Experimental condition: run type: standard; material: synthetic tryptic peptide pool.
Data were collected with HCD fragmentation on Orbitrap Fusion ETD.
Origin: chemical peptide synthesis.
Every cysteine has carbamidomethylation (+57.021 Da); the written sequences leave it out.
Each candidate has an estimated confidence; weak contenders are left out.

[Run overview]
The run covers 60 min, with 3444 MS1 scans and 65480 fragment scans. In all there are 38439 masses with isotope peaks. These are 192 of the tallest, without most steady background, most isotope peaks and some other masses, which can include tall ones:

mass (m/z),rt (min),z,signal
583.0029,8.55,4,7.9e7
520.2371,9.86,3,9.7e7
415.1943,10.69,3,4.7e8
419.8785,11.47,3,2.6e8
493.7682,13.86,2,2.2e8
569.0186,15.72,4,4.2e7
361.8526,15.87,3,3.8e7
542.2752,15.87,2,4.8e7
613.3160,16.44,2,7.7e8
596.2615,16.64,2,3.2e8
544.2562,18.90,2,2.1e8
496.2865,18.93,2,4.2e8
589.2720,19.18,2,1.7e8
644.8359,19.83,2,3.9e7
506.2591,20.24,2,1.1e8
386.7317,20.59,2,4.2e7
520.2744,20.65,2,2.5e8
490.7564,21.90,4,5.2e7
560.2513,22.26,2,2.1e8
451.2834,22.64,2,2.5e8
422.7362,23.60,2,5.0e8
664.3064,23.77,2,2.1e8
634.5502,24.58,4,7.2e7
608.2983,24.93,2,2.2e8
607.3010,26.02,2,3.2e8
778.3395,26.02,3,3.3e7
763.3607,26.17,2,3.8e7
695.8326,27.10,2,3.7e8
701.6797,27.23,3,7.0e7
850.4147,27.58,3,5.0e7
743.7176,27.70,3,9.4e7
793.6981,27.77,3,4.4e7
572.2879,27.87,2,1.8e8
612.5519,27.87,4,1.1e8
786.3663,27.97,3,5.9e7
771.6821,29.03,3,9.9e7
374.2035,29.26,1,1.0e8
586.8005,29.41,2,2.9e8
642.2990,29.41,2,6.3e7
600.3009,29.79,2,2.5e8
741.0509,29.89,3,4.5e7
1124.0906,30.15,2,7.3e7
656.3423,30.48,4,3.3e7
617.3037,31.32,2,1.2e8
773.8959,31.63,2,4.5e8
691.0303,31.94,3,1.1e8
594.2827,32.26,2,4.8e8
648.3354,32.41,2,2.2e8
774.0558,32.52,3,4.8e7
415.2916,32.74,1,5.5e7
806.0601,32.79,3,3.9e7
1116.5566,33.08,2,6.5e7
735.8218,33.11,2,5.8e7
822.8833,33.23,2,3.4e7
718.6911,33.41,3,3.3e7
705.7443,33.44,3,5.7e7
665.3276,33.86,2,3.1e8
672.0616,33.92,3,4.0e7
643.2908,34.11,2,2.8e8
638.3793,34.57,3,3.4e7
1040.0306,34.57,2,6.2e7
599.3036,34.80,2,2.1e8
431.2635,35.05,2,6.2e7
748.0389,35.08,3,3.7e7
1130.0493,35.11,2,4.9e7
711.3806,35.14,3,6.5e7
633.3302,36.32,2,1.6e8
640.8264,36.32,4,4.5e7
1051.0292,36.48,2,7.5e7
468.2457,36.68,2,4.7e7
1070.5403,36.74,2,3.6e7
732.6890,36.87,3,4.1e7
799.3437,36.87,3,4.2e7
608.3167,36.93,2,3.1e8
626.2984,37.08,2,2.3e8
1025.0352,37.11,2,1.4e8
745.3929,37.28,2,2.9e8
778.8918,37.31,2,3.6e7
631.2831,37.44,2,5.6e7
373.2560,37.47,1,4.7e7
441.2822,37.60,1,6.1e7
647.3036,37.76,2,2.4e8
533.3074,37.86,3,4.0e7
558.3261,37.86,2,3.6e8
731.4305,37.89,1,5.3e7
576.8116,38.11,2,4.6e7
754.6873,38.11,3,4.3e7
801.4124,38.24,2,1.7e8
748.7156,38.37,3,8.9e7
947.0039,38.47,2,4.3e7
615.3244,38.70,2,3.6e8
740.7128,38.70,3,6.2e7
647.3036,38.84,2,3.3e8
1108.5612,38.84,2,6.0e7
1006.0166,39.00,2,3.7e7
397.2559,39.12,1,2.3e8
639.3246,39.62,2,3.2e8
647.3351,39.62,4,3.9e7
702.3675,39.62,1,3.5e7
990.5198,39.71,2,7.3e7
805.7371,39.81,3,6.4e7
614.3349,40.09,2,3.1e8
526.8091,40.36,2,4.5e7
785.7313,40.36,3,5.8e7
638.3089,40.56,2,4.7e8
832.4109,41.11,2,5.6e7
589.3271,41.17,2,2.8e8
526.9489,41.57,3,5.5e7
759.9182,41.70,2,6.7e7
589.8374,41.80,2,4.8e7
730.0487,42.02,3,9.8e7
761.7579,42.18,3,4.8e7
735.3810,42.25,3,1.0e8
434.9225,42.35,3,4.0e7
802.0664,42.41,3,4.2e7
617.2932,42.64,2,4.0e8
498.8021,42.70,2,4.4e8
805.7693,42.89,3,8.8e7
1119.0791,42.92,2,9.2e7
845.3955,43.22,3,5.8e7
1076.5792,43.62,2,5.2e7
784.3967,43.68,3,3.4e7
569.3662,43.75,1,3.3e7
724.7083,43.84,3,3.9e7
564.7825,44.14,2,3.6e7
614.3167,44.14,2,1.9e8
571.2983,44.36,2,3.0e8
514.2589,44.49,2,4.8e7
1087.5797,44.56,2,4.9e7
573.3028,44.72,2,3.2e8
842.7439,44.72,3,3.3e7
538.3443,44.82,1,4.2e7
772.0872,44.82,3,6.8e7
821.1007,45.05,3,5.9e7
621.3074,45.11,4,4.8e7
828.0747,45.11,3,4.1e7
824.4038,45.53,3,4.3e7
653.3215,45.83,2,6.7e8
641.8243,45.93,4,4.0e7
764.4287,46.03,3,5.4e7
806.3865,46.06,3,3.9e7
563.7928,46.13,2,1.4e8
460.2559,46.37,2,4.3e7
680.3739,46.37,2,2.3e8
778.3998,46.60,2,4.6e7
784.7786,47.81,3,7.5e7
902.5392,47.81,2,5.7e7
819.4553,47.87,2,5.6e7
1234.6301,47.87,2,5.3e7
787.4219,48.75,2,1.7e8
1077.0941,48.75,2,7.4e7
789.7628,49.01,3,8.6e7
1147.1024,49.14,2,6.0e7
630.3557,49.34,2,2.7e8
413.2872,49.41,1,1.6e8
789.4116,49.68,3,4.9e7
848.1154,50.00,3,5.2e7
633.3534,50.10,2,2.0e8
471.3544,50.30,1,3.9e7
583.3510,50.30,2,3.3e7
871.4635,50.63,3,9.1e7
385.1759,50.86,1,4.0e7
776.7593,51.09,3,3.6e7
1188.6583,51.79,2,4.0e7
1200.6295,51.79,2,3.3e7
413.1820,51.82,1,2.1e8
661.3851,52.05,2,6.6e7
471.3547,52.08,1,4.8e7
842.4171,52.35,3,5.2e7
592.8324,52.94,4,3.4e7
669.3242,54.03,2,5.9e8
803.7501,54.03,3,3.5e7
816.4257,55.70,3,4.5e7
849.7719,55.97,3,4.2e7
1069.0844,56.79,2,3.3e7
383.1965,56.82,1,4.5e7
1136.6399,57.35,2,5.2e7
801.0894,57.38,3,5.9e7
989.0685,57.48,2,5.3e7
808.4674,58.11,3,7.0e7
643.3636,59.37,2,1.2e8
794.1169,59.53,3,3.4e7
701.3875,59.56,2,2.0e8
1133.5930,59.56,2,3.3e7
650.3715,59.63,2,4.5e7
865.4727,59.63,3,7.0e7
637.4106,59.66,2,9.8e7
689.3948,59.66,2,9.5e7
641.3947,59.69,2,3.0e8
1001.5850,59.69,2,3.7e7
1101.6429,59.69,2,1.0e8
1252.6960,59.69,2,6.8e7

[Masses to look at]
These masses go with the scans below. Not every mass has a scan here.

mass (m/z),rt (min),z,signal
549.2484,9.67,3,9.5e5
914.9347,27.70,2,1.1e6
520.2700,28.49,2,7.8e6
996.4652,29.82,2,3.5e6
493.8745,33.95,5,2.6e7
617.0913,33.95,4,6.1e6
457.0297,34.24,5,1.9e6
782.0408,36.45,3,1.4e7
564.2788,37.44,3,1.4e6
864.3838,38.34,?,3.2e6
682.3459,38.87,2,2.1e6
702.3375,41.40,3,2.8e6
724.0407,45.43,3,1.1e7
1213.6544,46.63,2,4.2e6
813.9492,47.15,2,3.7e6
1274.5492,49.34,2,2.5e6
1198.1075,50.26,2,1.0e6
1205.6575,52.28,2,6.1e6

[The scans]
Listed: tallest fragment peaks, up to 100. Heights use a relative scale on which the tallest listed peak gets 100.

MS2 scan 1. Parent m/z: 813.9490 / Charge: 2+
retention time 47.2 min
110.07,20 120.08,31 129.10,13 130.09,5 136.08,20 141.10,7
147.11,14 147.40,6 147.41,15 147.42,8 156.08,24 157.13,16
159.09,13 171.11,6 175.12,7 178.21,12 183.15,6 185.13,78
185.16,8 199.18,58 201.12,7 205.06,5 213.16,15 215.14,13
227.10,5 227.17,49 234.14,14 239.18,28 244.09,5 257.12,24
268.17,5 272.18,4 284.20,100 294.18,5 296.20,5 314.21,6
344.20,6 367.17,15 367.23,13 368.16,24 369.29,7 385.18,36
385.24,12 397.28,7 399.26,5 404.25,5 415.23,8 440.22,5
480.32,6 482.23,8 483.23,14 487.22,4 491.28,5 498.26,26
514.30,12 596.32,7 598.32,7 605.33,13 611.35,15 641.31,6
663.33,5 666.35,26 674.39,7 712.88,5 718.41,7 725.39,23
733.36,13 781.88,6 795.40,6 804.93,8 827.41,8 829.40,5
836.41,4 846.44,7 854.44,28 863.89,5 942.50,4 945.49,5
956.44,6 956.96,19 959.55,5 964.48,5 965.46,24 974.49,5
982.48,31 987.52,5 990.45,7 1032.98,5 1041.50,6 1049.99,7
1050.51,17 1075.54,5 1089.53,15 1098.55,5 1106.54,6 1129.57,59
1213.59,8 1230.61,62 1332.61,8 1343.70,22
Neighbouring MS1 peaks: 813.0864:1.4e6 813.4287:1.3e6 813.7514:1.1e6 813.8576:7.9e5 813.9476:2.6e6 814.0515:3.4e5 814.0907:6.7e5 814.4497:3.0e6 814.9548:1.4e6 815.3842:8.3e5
Annotation:
b3 284.20
b2 185.13
y10 1230.61
y9 1129.57
internal LI-CO 199.18
internal LI 227.17
y3 385.18
imm. F 120.08
y7 854.44
y4 498.26
y3-NH3 368.16
y1 156.08
y8-NH3 965.46
y2 257.12
y6 725.39
y11 1343.70
imm. H 110.07
a2 157.13
y5 611.35
internal VL 213.16
y3-H2O 367.17
internal LT 215.14
internal AVLT 385.24
y10-NH3 1213.59
internal VL-CO 185.16
b4 397.28
a4 369.29
internal AV 171.11
internal VLT 314.21
internal EN 244.09
y8-H2O 964.48
internal VLT-H2O 296.20
y12-H2O^2+ 712.88
Candidate sequences:
1. LAVLTFQENLIQTH, probability 99%

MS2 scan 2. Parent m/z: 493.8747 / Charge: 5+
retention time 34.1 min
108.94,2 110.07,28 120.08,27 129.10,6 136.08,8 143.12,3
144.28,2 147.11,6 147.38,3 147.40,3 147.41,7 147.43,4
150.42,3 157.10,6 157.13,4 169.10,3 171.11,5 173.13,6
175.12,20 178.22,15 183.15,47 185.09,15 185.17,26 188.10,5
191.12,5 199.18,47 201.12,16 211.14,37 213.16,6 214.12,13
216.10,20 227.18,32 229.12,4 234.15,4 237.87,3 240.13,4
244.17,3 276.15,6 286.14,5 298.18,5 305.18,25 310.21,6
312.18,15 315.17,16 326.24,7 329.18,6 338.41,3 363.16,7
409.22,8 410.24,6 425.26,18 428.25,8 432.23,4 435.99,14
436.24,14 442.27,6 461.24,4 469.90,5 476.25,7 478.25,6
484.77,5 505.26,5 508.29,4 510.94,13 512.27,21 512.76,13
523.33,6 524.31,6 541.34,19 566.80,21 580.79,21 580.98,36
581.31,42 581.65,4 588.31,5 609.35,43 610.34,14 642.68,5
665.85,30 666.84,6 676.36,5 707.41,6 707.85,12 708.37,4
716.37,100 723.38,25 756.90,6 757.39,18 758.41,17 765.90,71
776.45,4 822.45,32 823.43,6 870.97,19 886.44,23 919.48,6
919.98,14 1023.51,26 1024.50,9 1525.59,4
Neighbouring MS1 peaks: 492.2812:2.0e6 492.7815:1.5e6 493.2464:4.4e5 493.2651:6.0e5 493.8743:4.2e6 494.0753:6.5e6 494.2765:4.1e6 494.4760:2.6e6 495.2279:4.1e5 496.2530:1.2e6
Annotation:
y12^2+ 716.37
y13^2+ 765.90
a2 199.18
internal PL-CO 183.15
y5 609.35
y15^3+ iso1 581.31
internal PL 211.14
y15^3+ 580.98
parent^3+ 822.45
b2 227.18
y11^2+ 665.85
imm. H 110.07
internal LV-CO 185.17
y8 1023.51
y5^2+ 305.18
y6 723.38
y7 886.44
y9^2+ 580.79
y1 175.12
internal NT 216.10
b5 541.34
y15^2+ 870.97
y3 425.26
y13-NH3^2+ 757.39
internal VNT 315.17
internal VT 201.12
y2 312.18
internal PS 185.09
y13^3+ 510.94
internal VN 214.12
y12-NH3^2+ 707.85
y8 iso1 1024.50
imm. Y 136.08
internal LVNT 428.25
internal TGLH 409.22
b3 326.24
internal LV 213.16
b5-H2O 523.33
internal PS-CO 157.10
b7-H2O 707.41
internal VT-CO 173.13
y13-H2O^2+ 756.90
internal PLV 310.21
b5-NH3 524.31
internal GL 171.11
internal TPS 286.14
internal SPL 298.18
internal NT-CO 188.10
b16^3+ 581.65
internal GL-CO 143.12
Candidate sequences:
1. ILVNTPSPLVTGLHHYNPSIHR, probability 99%

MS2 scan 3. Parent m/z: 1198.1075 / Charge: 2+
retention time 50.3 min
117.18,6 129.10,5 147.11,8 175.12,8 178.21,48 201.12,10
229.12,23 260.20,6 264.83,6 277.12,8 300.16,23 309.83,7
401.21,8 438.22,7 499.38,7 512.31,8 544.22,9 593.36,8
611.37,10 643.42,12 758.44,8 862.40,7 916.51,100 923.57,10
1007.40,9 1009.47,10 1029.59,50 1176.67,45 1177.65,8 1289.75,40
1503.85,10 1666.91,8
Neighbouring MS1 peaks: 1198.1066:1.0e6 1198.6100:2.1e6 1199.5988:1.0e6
Annotation:
y9 916.51
y10 1029.59
y11 1176.67
y12 1289.75
b2 229.12
b3 300.16
y6 643.42
y14 1503.85
a2 201.12
b9 1007.40
y1 147.11
y7 758.44
y15 1666.91
y2 260.20
y1-H2O 129.10
Candidate sequences:
1. VEAEDGQYDVLFIGTDNGIVLK, probability 99%

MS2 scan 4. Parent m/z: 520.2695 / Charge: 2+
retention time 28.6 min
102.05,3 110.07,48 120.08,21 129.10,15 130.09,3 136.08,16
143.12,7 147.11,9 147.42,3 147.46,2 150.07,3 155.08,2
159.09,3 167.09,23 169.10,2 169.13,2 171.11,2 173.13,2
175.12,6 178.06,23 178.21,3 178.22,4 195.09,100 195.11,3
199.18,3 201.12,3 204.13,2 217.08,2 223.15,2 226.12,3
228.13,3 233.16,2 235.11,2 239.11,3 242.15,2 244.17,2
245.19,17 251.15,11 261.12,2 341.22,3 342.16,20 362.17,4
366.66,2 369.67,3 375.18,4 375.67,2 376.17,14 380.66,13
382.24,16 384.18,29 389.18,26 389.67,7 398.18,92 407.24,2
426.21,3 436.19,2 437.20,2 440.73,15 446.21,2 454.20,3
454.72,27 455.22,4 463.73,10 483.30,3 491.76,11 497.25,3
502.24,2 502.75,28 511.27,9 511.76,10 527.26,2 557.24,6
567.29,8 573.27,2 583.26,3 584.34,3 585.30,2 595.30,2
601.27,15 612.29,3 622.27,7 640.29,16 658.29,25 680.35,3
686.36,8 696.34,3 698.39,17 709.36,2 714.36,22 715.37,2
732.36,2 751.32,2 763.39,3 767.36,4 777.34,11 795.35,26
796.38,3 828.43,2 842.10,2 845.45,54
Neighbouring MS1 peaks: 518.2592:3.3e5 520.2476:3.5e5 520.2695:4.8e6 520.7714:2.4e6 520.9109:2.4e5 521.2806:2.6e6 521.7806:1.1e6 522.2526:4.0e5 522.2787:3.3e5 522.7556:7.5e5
Annotation:
b2 195.09
b7^2+ 398.18
y7 845.45
imm. H 110.07
b8^2+ 454.72
b7-H2O^2+ 389.18
b7 795.35
b6 658.29
a2 167.09
imm. F 120.08
b3 342.16
y2 245.19
y6 698.39
b6-H2O 640.29
y3 382.24
b7-H2O 777.34
internal HL 251.15
y8^2+ 491.76
parent-NH3^2+ 511.76
parent-H2O^2+ 511.27
b7-NH3^2+ 389.67
b5 557.24
b8^2+ iso1 455.22
a7 767.36
y5 584.34
internal NTTH 454.20
y4 483.30
internal TH 239.11
y7-NH3 828.43
b8-NH3^2+ 446.21
internal HL-CO 223.15
y4^2+ 242.15
Candidate sequences:
1. GHFNTTHLL, probability 99%

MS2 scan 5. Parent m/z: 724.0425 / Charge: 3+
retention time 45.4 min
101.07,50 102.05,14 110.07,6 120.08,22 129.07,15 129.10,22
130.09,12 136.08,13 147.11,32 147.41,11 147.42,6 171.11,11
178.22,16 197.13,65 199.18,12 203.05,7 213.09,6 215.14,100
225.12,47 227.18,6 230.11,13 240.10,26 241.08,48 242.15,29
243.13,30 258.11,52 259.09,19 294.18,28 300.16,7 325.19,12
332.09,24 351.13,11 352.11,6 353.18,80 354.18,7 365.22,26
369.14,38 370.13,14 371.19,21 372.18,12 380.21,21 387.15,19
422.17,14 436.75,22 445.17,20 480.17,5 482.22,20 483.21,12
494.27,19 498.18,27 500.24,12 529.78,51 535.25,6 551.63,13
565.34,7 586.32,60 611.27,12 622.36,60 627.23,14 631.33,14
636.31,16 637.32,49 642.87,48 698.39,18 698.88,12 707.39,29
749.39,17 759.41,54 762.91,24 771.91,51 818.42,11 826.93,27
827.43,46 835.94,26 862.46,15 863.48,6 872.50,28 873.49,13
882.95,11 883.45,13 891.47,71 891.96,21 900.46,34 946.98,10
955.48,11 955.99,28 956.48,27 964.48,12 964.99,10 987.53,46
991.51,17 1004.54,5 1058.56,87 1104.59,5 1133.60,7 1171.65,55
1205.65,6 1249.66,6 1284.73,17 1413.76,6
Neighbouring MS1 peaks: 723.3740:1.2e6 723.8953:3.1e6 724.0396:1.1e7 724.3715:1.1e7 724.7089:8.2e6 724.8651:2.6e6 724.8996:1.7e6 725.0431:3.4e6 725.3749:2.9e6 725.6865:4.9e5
Annotation:
a2 215.14
y10 1058.56
b3-H2O 353.18
y16-H2O^2+ 891.47
y6 622.36
y11^2+ 586.32
y11 1171.65
y7 759.41
internal QE 258.11
y14^2+ 771.91
y10^2+ 529.78
imm. Q 101.07
internal EE-H2O 241.08
y12^2+ 642.87
b2-H2O 225.12
y15-NH3^2+ 827.43
y9 987.53
internal EQE-H2O 369.14
y16^2+ 900.46
y1 147.11
b2 243.13
y13^2+ 707.39
internal LQ 242.15
y17-NH3^2+ 955.99
y8 872.50
y2 294.18
y15-H2O^2+ 826.93
y17-NH3^2+ iso1 956.48
y3 365.22
internal QE-H2O 240.10
y15^2+ 835.94
y14-H2O^2+ 762.91
imm. F 120.08
y1-H2O 129.10
y8^2+ 436.75
b3 371.19
y16-NH3^2+ 891.96
y7^2+ 380.21
b4-H2O 482.22
internal EE 259.09
internal EQE 387.15
y9^2+ 494.27
y13-H2O^2+ 698.39
y12 1284.73
a1 102.05
internal QE-CO 230.11
b5-NH3 611.27
b4 500.24
internal EEL 372.18
y17^2+ 964.48
b4-NH3 483.21
y13-NH3^2+ 698.88
internal LL-CO 199.18
y1-NH3 130.09
y17-H2O^2+ 955.48
internal VA 171.11
y17^2+ iso1 964.99
y5 565.34
internal LAD 300.16
b3-H2O iso1 354.18
imm. H 110.07
internal LL 227.18
y13 1413.76
Candidate sequences:
1. ELQEQEELLADLHGTVAFK, probability 99%

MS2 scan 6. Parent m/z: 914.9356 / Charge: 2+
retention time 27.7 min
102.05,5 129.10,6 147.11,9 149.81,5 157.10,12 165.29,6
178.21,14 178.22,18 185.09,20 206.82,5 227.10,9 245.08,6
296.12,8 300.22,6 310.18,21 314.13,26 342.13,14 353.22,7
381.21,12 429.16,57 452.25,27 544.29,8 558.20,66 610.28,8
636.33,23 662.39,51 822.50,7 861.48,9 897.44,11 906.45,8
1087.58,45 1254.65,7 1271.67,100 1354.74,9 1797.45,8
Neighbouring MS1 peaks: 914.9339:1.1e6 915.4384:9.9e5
Annotation:
y12 1271.67
b5 558.20
b4 429.16
y6 662.39
y10 1087.58
y4 452.25
b3 314.13
y12^2+ 636.33
y2 310.18
b2 185.09
internal PED 342.13
a2 157.10
y3 381.21
internal PE 227.10
y8 861.48
y1 147.11
internal PSPEAQ 610.28
y10^2+ 544.29
b3-H2O 296.12
y12-NH3 1254.65
internal PIAA 353.22
y1-H2O 129.10
internal ED 245.08
imm. E 102.05
Candidate sequences:
1. SPEDEPSPEAQPIAAYK, probability 99%

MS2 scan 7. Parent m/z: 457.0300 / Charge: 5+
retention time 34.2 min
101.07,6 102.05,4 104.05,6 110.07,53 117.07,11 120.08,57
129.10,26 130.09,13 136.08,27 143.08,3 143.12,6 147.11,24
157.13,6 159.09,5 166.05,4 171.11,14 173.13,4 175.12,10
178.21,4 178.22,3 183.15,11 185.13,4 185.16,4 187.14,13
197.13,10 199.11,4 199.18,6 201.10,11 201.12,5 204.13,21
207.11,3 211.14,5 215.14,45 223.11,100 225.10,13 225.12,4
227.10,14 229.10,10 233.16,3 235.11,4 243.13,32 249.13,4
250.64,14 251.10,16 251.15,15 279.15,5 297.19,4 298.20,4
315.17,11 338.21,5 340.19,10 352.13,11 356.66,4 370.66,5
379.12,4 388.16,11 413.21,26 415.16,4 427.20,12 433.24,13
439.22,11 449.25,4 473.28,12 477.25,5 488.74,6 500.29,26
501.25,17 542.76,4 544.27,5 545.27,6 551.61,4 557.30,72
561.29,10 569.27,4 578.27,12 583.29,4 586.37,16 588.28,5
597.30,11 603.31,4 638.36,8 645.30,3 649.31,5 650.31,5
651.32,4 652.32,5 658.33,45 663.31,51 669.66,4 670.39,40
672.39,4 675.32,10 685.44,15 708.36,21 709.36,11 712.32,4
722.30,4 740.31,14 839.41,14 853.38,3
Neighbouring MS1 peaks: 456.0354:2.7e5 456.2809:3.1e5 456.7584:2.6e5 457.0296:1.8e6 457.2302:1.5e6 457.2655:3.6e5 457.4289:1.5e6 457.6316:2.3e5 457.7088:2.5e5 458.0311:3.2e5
Annotation:
imm. F 120.08
imm. H 110.07
y11^2+ 658.33
y1-H2O 129.10
y1 147.11
y6 708.36
y2 204.13
b2 171.11
y7 839.41
y1-NH3 130.09
y4 433.24
b8^2+ 427.20
y11^3+ 439.22
y6 iso1 709.36
y15^3+ 597.30
y17^3+ 675.32
internal LPE 340.19
y5 561.29
y9^2+ 545.27
a2 143.12
y8^2+ 488.74
imm. M 104.05
imm. Q 101.07
y5-NH3 544.27
y11-H2O^2+ 649.31
internal HLPE 477.25
y14^3+ 551.61
imm. E 102.05
b19^3+ 712.32
b8 853.38
Candidate sequences:
1. LGSSFHSHLPELHMFQTQGK, probability 99%

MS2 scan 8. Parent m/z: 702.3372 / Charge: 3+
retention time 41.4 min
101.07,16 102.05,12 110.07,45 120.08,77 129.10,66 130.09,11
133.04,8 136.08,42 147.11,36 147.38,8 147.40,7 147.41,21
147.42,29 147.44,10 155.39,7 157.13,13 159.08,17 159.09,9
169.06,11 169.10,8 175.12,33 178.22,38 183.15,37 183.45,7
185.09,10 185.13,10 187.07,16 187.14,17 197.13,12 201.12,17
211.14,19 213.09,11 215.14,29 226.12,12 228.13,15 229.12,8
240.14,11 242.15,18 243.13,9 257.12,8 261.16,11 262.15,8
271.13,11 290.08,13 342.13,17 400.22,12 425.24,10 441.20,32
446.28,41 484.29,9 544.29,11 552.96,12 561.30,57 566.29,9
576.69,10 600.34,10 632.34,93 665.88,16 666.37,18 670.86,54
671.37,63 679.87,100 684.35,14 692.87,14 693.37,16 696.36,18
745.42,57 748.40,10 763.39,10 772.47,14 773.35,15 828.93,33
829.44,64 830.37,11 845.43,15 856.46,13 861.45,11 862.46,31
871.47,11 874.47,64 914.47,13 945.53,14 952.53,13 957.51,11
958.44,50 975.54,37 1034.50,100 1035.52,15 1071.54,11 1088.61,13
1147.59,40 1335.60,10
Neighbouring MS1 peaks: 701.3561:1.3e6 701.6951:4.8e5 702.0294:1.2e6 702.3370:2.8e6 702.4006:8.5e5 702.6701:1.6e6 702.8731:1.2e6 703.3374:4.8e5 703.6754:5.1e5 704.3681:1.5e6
Annotation:
y9 1034.50
y6 632.34
y8 874.47
y5 561.30
y7 745.42
b10 958.44
y4 446.28
y10 1147.59
y1 175.12
a2 159.08
b2 187.07
imm. Q 101.07
b8 773.35
y9 iso1 1035.52
y8-H2O 856.46
imm. E 102.05
b9 830.37
b2-H2O 169.06
b11 1071.54
y2 262.15
imm. C(cam) 133.04
b5-H2O^2+ 257.12
Candidate sequences:
1. DASKENGAGQICELADALSR, probability 99%

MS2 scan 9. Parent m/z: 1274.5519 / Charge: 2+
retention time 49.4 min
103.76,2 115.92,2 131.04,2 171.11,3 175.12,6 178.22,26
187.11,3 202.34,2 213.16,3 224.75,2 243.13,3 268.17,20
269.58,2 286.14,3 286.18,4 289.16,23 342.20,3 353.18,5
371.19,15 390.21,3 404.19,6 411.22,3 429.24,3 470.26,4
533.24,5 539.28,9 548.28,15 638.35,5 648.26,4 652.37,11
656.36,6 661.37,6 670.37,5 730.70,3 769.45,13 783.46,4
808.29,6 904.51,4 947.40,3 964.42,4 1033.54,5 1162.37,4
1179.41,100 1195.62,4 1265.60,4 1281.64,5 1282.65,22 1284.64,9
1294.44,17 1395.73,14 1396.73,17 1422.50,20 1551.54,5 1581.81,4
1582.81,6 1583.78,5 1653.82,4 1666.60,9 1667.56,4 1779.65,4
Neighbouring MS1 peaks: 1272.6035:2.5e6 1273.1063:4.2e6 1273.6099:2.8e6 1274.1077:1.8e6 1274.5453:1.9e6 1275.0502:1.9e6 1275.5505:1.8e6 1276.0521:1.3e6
Annotation:
y9 1179.41
y2 289.16
y12 1422.50
b3-H2O 268.17
y10 1294.44
internal IEQ 371.19
b7 769.45
y14 1666.60
y6 808.29
b6 656.36
y3 404.19
y1 175.12
y4 533.24
internal IEQ-H2O 353.18
b6-H2O 638.35
y13 1551.54
y5 648.26
y15 1779.65
y9-NH3 1162.37
b3 286.18
internal VIEQ 470.26
internal SVIE 429.24
internal VIE 342.20
internal VI 213.16
internal IE 243.13
b2 187.11
Candidate sequences:
1. VSVIEQLLDEGADPNCCDEDNR, probability 99%

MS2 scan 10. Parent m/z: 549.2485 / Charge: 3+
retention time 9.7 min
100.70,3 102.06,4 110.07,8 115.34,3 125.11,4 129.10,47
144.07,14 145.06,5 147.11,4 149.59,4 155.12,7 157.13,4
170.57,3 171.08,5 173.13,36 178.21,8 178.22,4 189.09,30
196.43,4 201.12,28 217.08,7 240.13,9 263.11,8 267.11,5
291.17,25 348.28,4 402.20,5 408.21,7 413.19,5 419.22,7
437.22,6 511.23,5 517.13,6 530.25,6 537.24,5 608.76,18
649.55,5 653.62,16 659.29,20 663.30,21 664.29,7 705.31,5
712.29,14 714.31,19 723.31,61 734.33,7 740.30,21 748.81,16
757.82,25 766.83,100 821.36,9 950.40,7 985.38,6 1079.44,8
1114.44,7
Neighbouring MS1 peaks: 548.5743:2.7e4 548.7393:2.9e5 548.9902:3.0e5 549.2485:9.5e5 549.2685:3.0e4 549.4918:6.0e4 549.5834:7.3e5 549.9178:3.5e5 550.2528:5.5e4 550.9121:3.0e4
Annotation:
y14^2+ 766.83
y13^2+ 723.31
a2 173.13
internal ST 189.09
b2 201.12
y14-H2O^2+ 757.82
y3 291.17
y6 663.30
y13-H2O^2+ 714.31
y11^2+ 608.76
y8 821.36
y10 1079.44
imm. H 110.07
internal ES 217.08
y6 iso1 664.29
y4 419.22
y9 950.40
y7 734.33
y5-H2O 530.25
y2-H2O 145.06
y4-NH3 402.20
internal HE 267.11
b7^2+ 413.19
internal ST-H2O 171.08
imm. E 102.06
Candidate sequences:
1. LSTQHEESADEQKGS, probability 99%

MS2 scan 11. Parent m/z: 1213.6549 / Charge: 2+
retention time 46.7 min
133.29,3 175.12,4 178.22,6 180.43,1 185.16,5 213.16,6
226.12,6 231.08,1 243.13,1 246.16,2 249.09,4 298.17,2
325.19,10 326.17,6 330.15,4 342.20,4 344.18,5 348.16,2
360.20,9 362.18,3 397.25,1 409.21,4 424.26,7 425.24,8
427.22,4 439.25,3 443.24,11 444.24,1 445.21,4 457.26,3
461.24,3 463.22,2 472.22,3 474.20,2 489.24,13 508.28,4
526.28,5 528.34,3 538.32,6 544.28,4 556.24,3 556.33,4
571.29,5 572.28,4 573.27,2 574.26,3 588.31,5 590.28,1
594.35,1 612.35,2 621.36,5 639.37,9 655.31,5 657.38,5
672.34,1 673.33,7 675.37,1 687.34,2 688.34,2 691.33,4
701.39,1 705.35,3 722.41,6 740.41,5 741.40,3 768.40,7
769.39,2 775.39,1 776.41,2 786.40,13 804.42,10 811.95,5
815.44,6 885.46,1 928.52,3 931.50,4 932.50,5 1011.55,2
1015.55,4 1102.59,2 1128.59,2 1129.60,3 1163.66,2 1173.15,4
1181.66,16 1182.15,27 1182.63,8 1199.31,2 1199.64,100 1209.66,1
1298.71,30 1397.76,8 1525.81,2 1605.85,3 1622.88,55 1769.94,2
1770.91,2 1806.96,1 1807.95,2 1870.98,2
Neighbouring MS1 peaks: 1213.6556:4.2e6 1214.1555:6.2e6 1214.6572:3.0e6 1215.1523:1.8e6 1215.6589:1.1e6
Annotation:
y11 1199.64
y15 1622.88
y12 1298.71
parent-CH4SO^2+ iso1 1182.15
parent-CH4SO^2+ 1181.66
y4 489.24
b7-H2O 786.40
b4 443.24
b7 804.42
internal PQV 325.19
y3 360.20
b6-H2O 639.37
y11-NH3 1182.63
y13 1397.76
b4-H2O 425.24
internal PQVV 424.26
b2 213.16
y7 815.44
internal PQ 226.12
b5-H2O 538.32
internal LET-H2O 326.17
b6 657.38
y5-NH3 571.29
internal LET 344.18
a2 185.16
b7-CH4SO 740.41
y15^2+ 811.95
y5 588.31
y1 175.12
internal TM(+15.99) 249.09
y9 1015.55
b3 342.20
b5 556.33
y8 928.52
y4-NH3 472.22
a5 528.34
y15-NH3 1605.85
internal LETL 457.26
internal LTM(+15.99) 362.18
b10 1128.59
internal TM(+15.99)PQ 474.20
y10 1102.59
y14 1525.81
internal TLTM(+15.99) 463.22
y17-CH4SO iso1 1807.95
y2 246.16
y16 1769.94
y17 1870.98
b11-CH4SO 1163.66
y6 701.39
y16^2+ 885.46
b4 iso1 444.24
y17-CH4SO 1806.96
b11-H2O 1209.66
internal LE 243.13
internal TM(+15.99)-H2O 231.08
Candidate sequences:
1. VLETLTM(+15.99)PQVVPSSLNLVENAR, probability 99%

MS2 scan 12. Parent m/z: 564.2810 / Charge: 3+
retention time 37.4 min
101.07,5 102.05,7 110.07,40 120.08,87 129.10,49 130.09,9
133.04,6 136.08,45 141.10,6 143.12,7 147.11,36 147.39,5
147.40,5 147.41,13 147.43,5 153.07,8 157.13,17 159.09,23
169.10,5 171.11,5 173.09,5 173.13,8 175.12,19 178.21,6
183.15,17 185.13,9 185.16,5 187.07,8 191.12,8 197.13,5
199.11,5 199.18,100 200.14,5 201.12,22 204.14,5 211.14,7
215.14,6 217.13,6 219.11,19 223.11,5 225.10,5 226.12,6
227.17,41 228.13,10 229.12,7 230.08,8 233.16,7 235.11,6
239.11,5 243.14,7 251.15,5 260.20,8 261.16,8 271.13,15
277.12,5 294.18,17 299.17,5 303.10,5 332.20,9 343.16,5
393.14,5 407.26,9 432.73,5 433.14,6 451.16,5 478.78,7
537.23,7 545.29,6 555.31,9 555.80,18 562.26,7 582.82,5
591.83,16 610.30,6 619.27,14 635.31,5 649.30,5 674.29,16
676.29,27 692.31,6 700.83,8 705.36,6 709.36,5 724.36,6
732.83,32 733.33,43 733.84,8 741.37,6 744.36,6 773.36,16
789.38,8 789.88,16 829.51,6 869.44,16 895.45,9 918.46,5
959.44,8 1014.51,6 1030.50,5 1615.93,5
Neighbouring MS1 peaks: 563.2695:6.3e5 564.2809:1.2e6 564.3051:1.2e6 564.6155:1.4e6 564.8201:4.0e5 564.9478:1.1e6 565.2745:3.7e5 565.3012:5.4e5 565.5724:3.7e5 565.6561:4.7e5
Annotation:
a2 199.18
y1-H2O 129.10
imm. Y 136.08
y11^2+ iso1 733.33
b2 227.17
imm. H 110.07
y1 147.11
y11^2+ 732.83
y10^2+ 676.29
imm. W 159.09
y6 773.36
y5 674.29
y9^2+ 619.27
y1-NH3 130.09
y7-CH4SO 895.45
y11^2+ iso2 733.84
y12^2+ 789.38
y7 959.44
y11-CH4SO^2+ 700.83
imm. E 102.05
y4 537.23
y5-CH4SO 610.30
internal NDY 393.14
y6-CH4SO 709.36
y2-NH3 277.12
b7 918.46
internal LND 343.16
Candidate sequences:
1. LLLNDYWVHNEM(+15.99)K, probability 99%

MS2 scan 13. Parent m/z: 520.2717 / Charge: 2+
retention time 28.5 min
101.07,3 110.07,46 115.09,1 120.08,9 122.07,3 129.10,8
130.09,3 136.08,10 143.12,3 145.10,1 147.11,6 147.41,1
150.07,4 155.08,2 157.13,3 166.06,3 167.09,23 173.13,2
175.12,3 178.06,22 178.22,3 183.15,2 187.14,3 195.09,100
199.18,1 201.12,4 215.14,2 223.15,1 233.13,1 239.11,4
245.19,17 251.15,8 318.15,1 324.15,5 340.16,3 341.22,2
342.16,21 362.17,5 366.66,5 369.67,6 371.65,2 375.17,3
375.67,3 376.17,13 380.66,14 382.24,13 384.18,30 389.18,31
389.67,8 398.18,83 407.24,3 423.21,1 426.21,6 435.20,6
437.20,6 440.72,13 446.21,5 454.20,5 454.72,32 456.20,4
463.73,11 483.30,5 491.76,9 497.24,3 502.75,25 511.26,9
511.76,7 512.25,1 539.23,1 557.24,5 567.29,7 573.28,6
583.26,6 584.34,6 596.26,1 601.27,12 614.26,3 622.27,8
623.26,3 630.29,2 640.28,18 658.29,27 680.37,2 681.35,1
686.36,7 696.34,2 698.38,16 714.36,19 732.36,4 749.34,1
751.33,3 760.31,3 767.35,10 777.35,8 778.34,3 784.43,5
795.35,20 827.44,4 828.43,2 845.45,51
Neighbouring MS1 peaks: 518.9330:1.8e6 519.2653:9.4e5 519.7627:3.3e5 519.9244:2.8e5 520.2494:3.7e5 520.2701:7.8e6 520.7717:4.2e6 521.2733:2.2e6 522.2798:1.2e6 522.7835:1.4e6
The same precursor as scan 4 and at about the same time. Recurring here: scan 4's b8^2+, y2, y3, y4, y5, y6, y7 and y8^2+.
Annotation:
b2 195.09
b7^2+ 398.18
y7 845.45
imm. H 110.07
b8^2+ 454.72
b7-H2O^2+ 389.18
b6 658.29
a2 167.09
b3 342.16
b7 795.35
b6-H2O 640.28
y2 245.19
y6 698.38
y3 382.24
a7 767.35
parent-H2O^2+ 511.26
imm. F 120.08
y8^2+ 491.76
b7-H2O 777.35
internal HL 251.15
b7-H2O^2+ iso1 389.67
parent-NH3^2+ 511.76
y5 584.34
y4 483.30
b8-NH3^2+ 446.21
b5 557.24
b3-H2O 324.15
internal NTTH 454.20
y7-H2O 827.44
internal TH 239.11
b4 456.20
b7-H2O iso1 778.34
internal TTH 340.16
a6 630.29
y7-NH3 828.43
y6-H2O 680.37
b5-H2O 539.23
internal HL-CO 223.15
y6-NH3 681.35
Candidate sequences:
1. GHFNTTHLL, probability 99%

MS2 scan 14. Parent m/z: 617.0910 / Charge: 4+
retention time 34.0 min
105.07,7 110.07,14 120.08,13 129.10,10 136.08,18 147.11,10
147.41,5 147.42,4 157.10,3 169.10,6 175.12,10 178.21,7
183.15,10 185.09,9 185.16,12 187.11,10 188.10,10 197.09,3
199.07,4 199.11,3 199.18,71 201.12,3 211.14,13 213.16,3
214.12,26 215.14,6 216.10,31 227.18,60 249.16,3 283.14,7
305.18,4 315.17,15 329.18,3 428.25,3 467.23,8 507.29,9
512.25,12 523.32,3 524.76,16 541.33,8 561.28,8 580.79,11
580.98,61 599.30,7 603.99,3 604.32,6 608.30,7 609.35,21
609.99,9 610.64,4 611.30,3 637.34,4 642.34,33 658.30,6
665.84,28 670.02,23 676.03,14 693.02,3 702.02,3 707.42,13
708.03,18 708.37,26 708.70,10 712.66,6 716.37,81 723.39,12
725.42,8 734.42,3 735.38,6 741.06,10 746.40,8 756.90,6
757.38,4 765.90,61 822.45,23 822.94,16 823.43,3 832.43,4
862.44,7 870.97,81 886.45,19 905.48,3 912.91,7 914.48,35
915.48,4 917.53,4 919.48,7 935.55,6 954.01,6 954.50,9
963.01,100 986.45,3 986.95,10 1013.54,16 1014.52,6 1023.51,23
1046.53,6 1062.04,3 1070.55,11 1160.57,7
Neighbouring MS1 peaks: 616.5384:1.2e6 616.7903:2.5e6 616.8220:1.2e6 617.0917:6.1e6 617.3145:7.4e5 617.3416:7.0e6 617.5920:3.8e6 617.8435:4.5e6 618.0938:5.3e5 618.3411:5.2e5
The same neutral mass as scan 2, in a different charge state and at about the same time. The peaks in common include scan 2's y7, y8, y9^2+, y11^2+, y12^2+, y13^2+, y15^2+ and y15^3+.
Annotation:
y17^2+ 963.01
y12^2+ 716.37
y15^2+ 870.97
a2 199.18
y13^2+ 765.90
y15^3+ 580.98
b2 227.18
y16^2+ 914.48
y17^3+ 642.34
internal NT 216.10
y11^2+ 665.84
internal VN 214.12
y8 1023.51
parent^3+ 822.45
y7 886.45
imm. Y 136.08
y18^2+ 1013.54
internal VNT 315.17
y18^3+ 676.03
imm. H 110.07
internal PL 211.14
y6 723.39
y8^2+ 512.25
internal LV-CO 185.16
y9^2+ 580.79
y19^2+ 1070.55
internal NT-CO 188.10
y1 175.12
internal PL-CO 183.15
y17-NH3^2+ 954.50
internal PS 185.09
y16^3+ 609.99
b5 541.33
b7 725.42
y9 1160.57
b9 935.55
y17-H2O^2+ 954.01
y13-H2O^2+ 756.90
y10^2+ 637.34
y13-NH3^2+ 757.38
y5^2+ 305.18
internal VT 201.12
internal LVNT 428.25
b5-H2O 523.32
y16-H2O^2+ 905.48
internal TP 199.11
internal PS-CO 157.10
y19-NH3^2+ 1062.04
internal LV 213.16
Candidate sequences:
1. ILVNTPSPLVTGLHHYNPSIHR, probability 99%

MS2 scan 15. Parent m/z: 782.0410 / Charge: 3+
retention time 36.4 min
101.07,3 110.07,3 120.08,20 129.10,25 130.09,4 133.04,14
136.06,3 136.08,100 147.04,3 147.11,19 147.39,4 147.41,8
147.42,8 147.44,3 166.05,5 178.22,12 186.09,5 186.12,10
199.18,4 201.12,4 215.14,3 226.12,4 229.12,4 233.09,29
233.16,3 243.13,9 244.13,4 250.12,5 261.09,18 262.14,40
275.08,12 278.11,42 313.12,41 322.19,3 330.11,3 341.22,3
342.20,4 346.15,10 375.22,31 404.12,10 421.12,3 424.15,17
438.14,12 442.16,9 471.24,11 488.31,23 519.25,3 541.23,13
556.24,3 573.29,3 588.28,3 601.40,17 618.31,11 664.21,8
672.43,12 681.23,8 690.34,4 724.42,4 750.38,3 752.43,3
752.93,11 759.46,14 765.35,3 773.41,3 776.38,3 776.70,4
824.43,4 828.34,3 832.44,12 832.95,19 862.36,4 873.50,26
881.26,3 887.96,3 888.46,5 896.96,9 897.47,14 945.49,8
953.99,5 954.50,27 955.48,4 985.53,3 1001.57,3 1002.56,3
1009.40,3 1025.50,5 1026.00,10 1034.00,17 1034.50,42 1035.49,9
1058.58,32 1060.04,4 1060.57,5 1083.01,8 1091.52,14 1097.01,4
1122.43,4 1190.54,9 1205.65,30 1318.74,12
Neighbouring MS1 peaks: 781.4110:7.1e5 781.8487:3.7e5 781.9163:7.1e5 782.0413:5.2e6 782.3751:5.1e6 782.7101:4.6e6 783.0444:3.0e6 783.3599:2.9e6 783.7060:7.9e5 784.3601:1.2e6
Annotation:
imm. Y 136.08
b2 278.11
y2 262.14
y10 1058.58
y3 375.22
y11 1205.65
y8 873.50
y1-H2O 129.10
y4 488.31
imm. F 120.08
y15^2+ iso1 832.95
y1 147.11
b2-NH3 261.09
y18^2+ 1034.00
y5 601.40
y7 759.46
imm. C(cam) 133.04
y16^2+ iso1 897.47
internal NC 275.08
y6 672.43
y12 1318.74
b3 438.14
y15^2+ 832.44
internal CNE 404.12
internal GK 186.12
y18-NH3^2+ iso1 1026.00
internal CGK 346.15
y16^2+ 896.96
b5 681.23
b5-NH3 664.21
y16-NH3^2+ 888.46
a2 250.12
y18-NH3^2+ 1025.50
internal GQ 186.09
y17^2+ 953.99
internal LID 342.20
y1-NH3 130.09
b9-NH3 1122.43
internal ID-CO 201.12
internal ID 229.12
y2-H2O 244.13
y14^2+ 752.43
y16-H2O^2+ 887.96
y9 1001.57
imm. Q 101.07
b7-NH3 881.26
b3-NH3 421.12
y9 iso1 1002.56
b14-NH3^2+ 828.34
Candidate sequences:
1. YNCNECGKIFGQNSALLIDK, probability 99%

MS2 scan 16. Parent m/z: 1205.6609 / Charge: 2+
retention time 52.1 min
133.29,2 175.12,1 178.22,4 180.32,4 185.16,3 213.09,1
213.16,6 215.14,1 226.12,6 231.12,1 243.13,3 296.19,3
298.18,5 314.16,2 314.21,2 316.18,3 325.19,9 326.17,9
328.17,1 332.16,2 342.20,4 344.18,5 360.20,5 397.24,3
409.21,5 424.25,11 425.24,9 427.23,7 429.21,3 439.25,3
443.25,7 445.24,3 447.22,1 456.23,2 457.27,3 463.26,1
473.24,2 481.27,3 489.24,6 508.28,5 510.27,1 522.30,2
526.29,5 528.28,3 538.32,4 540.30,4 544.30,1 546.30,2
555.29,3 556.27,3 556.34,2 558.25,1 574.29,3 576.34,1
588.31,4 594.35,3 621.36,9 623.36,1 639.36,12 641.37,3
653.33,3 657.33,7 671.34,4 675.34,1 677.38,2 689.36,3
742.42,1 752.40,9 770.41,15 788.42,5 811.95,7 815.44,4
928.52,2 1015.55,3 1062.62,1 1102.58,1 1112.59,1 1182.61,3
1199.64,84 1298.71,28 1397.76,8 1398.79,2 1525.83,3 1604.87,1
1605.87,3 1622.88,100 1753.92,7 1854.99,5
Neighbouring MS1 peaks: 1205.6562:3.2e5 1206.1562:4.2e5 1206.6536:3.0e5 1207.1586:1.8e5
Compared with scan 11, the neutral mass is about 15.99 Da lighter. Shared peaks include scan 11's y9, y10, y11, y12, y13, y14, y15 and y15^2+. Shifted by that mass: that scan's b7 to 788.42, b10 to 1112.59, y16 to 1753.92, y17 to 1854.99.
Annotation:
y15 1622.88
y11 1199.64
y12 1298.71
b7-H2O 770.41
b6-H2O 639.36
internal PQVV 424.25
internal PQV 325.19
internal LET-H2O 326.17
b4-H2O 425.24
y13 1397.76
y15^2+ 811.95
y16 1753.92
b4 443.25
internal PQ 226.12
b2 213.16
y4 489.24
b7 788.42
internal LET 344.18
y3 360.20
y17 1854.99
internal TLT-H2O 298.18
b3 342.20
y7 815.44
y5 588.31
b5-H2O 538.32
y14 1525.83
internal LE 243.13
a2 185.16
y15-NH3 1605.87
internal TLT 316.18
y11-NH3 1182.61
internal VVP 296.19
internal LETL 457.27
y9 1015.55
y13 iso1 1398.79
y8 928.52
a3 314.21
internal MPQV 456.23
y10 1102.58
internal TL 215.14
y15-H2O 1604.87
internal TLTM 447.22
b10 1112.59
y1 175.12
Candidate sequences:
1. VLETLTMPQVVPSSLNLVENAR, probability 99%

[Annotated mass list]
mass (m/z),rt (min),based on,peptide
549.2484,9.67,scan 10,LSTQHEESADEQKGS
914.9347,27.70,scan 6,SPEDEPSPEAQPIAAYK
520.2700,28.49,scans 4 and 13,GHFNTTHLL
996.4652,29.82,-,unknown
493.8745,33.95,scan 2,ILVNTPSPLVTGLHHYNPSIHR
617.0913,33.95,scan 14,ILVNTPSPLVTGLHHYNPSIHR
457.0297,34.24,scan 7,LGSSFHSHLPELHMFQTQGK
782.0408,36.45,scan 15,YNCNECGKIFGQNSALLIDK
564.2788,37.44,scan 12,LLLNDYWVHNEM(+15.99)K
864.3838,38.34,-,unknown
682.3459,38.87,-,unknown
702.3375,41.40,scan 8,DASKENGAGQICELADALSR
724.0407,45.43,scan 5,ELQEQEELLADLHGTVAFK
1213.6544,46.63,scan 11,VLETLTM(+15.99)PQVVPSSLNLVENAR
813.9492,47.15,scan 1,LAVLTFQENLIQTH
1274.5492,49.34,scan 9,VSVIEQLLDEGADPNCCDEDNR
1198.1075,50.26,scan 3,VEAEDGQYDVLFIGTDNGIVLK
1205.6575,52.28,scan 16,VLETLTMPQVVPSSLNLVENAR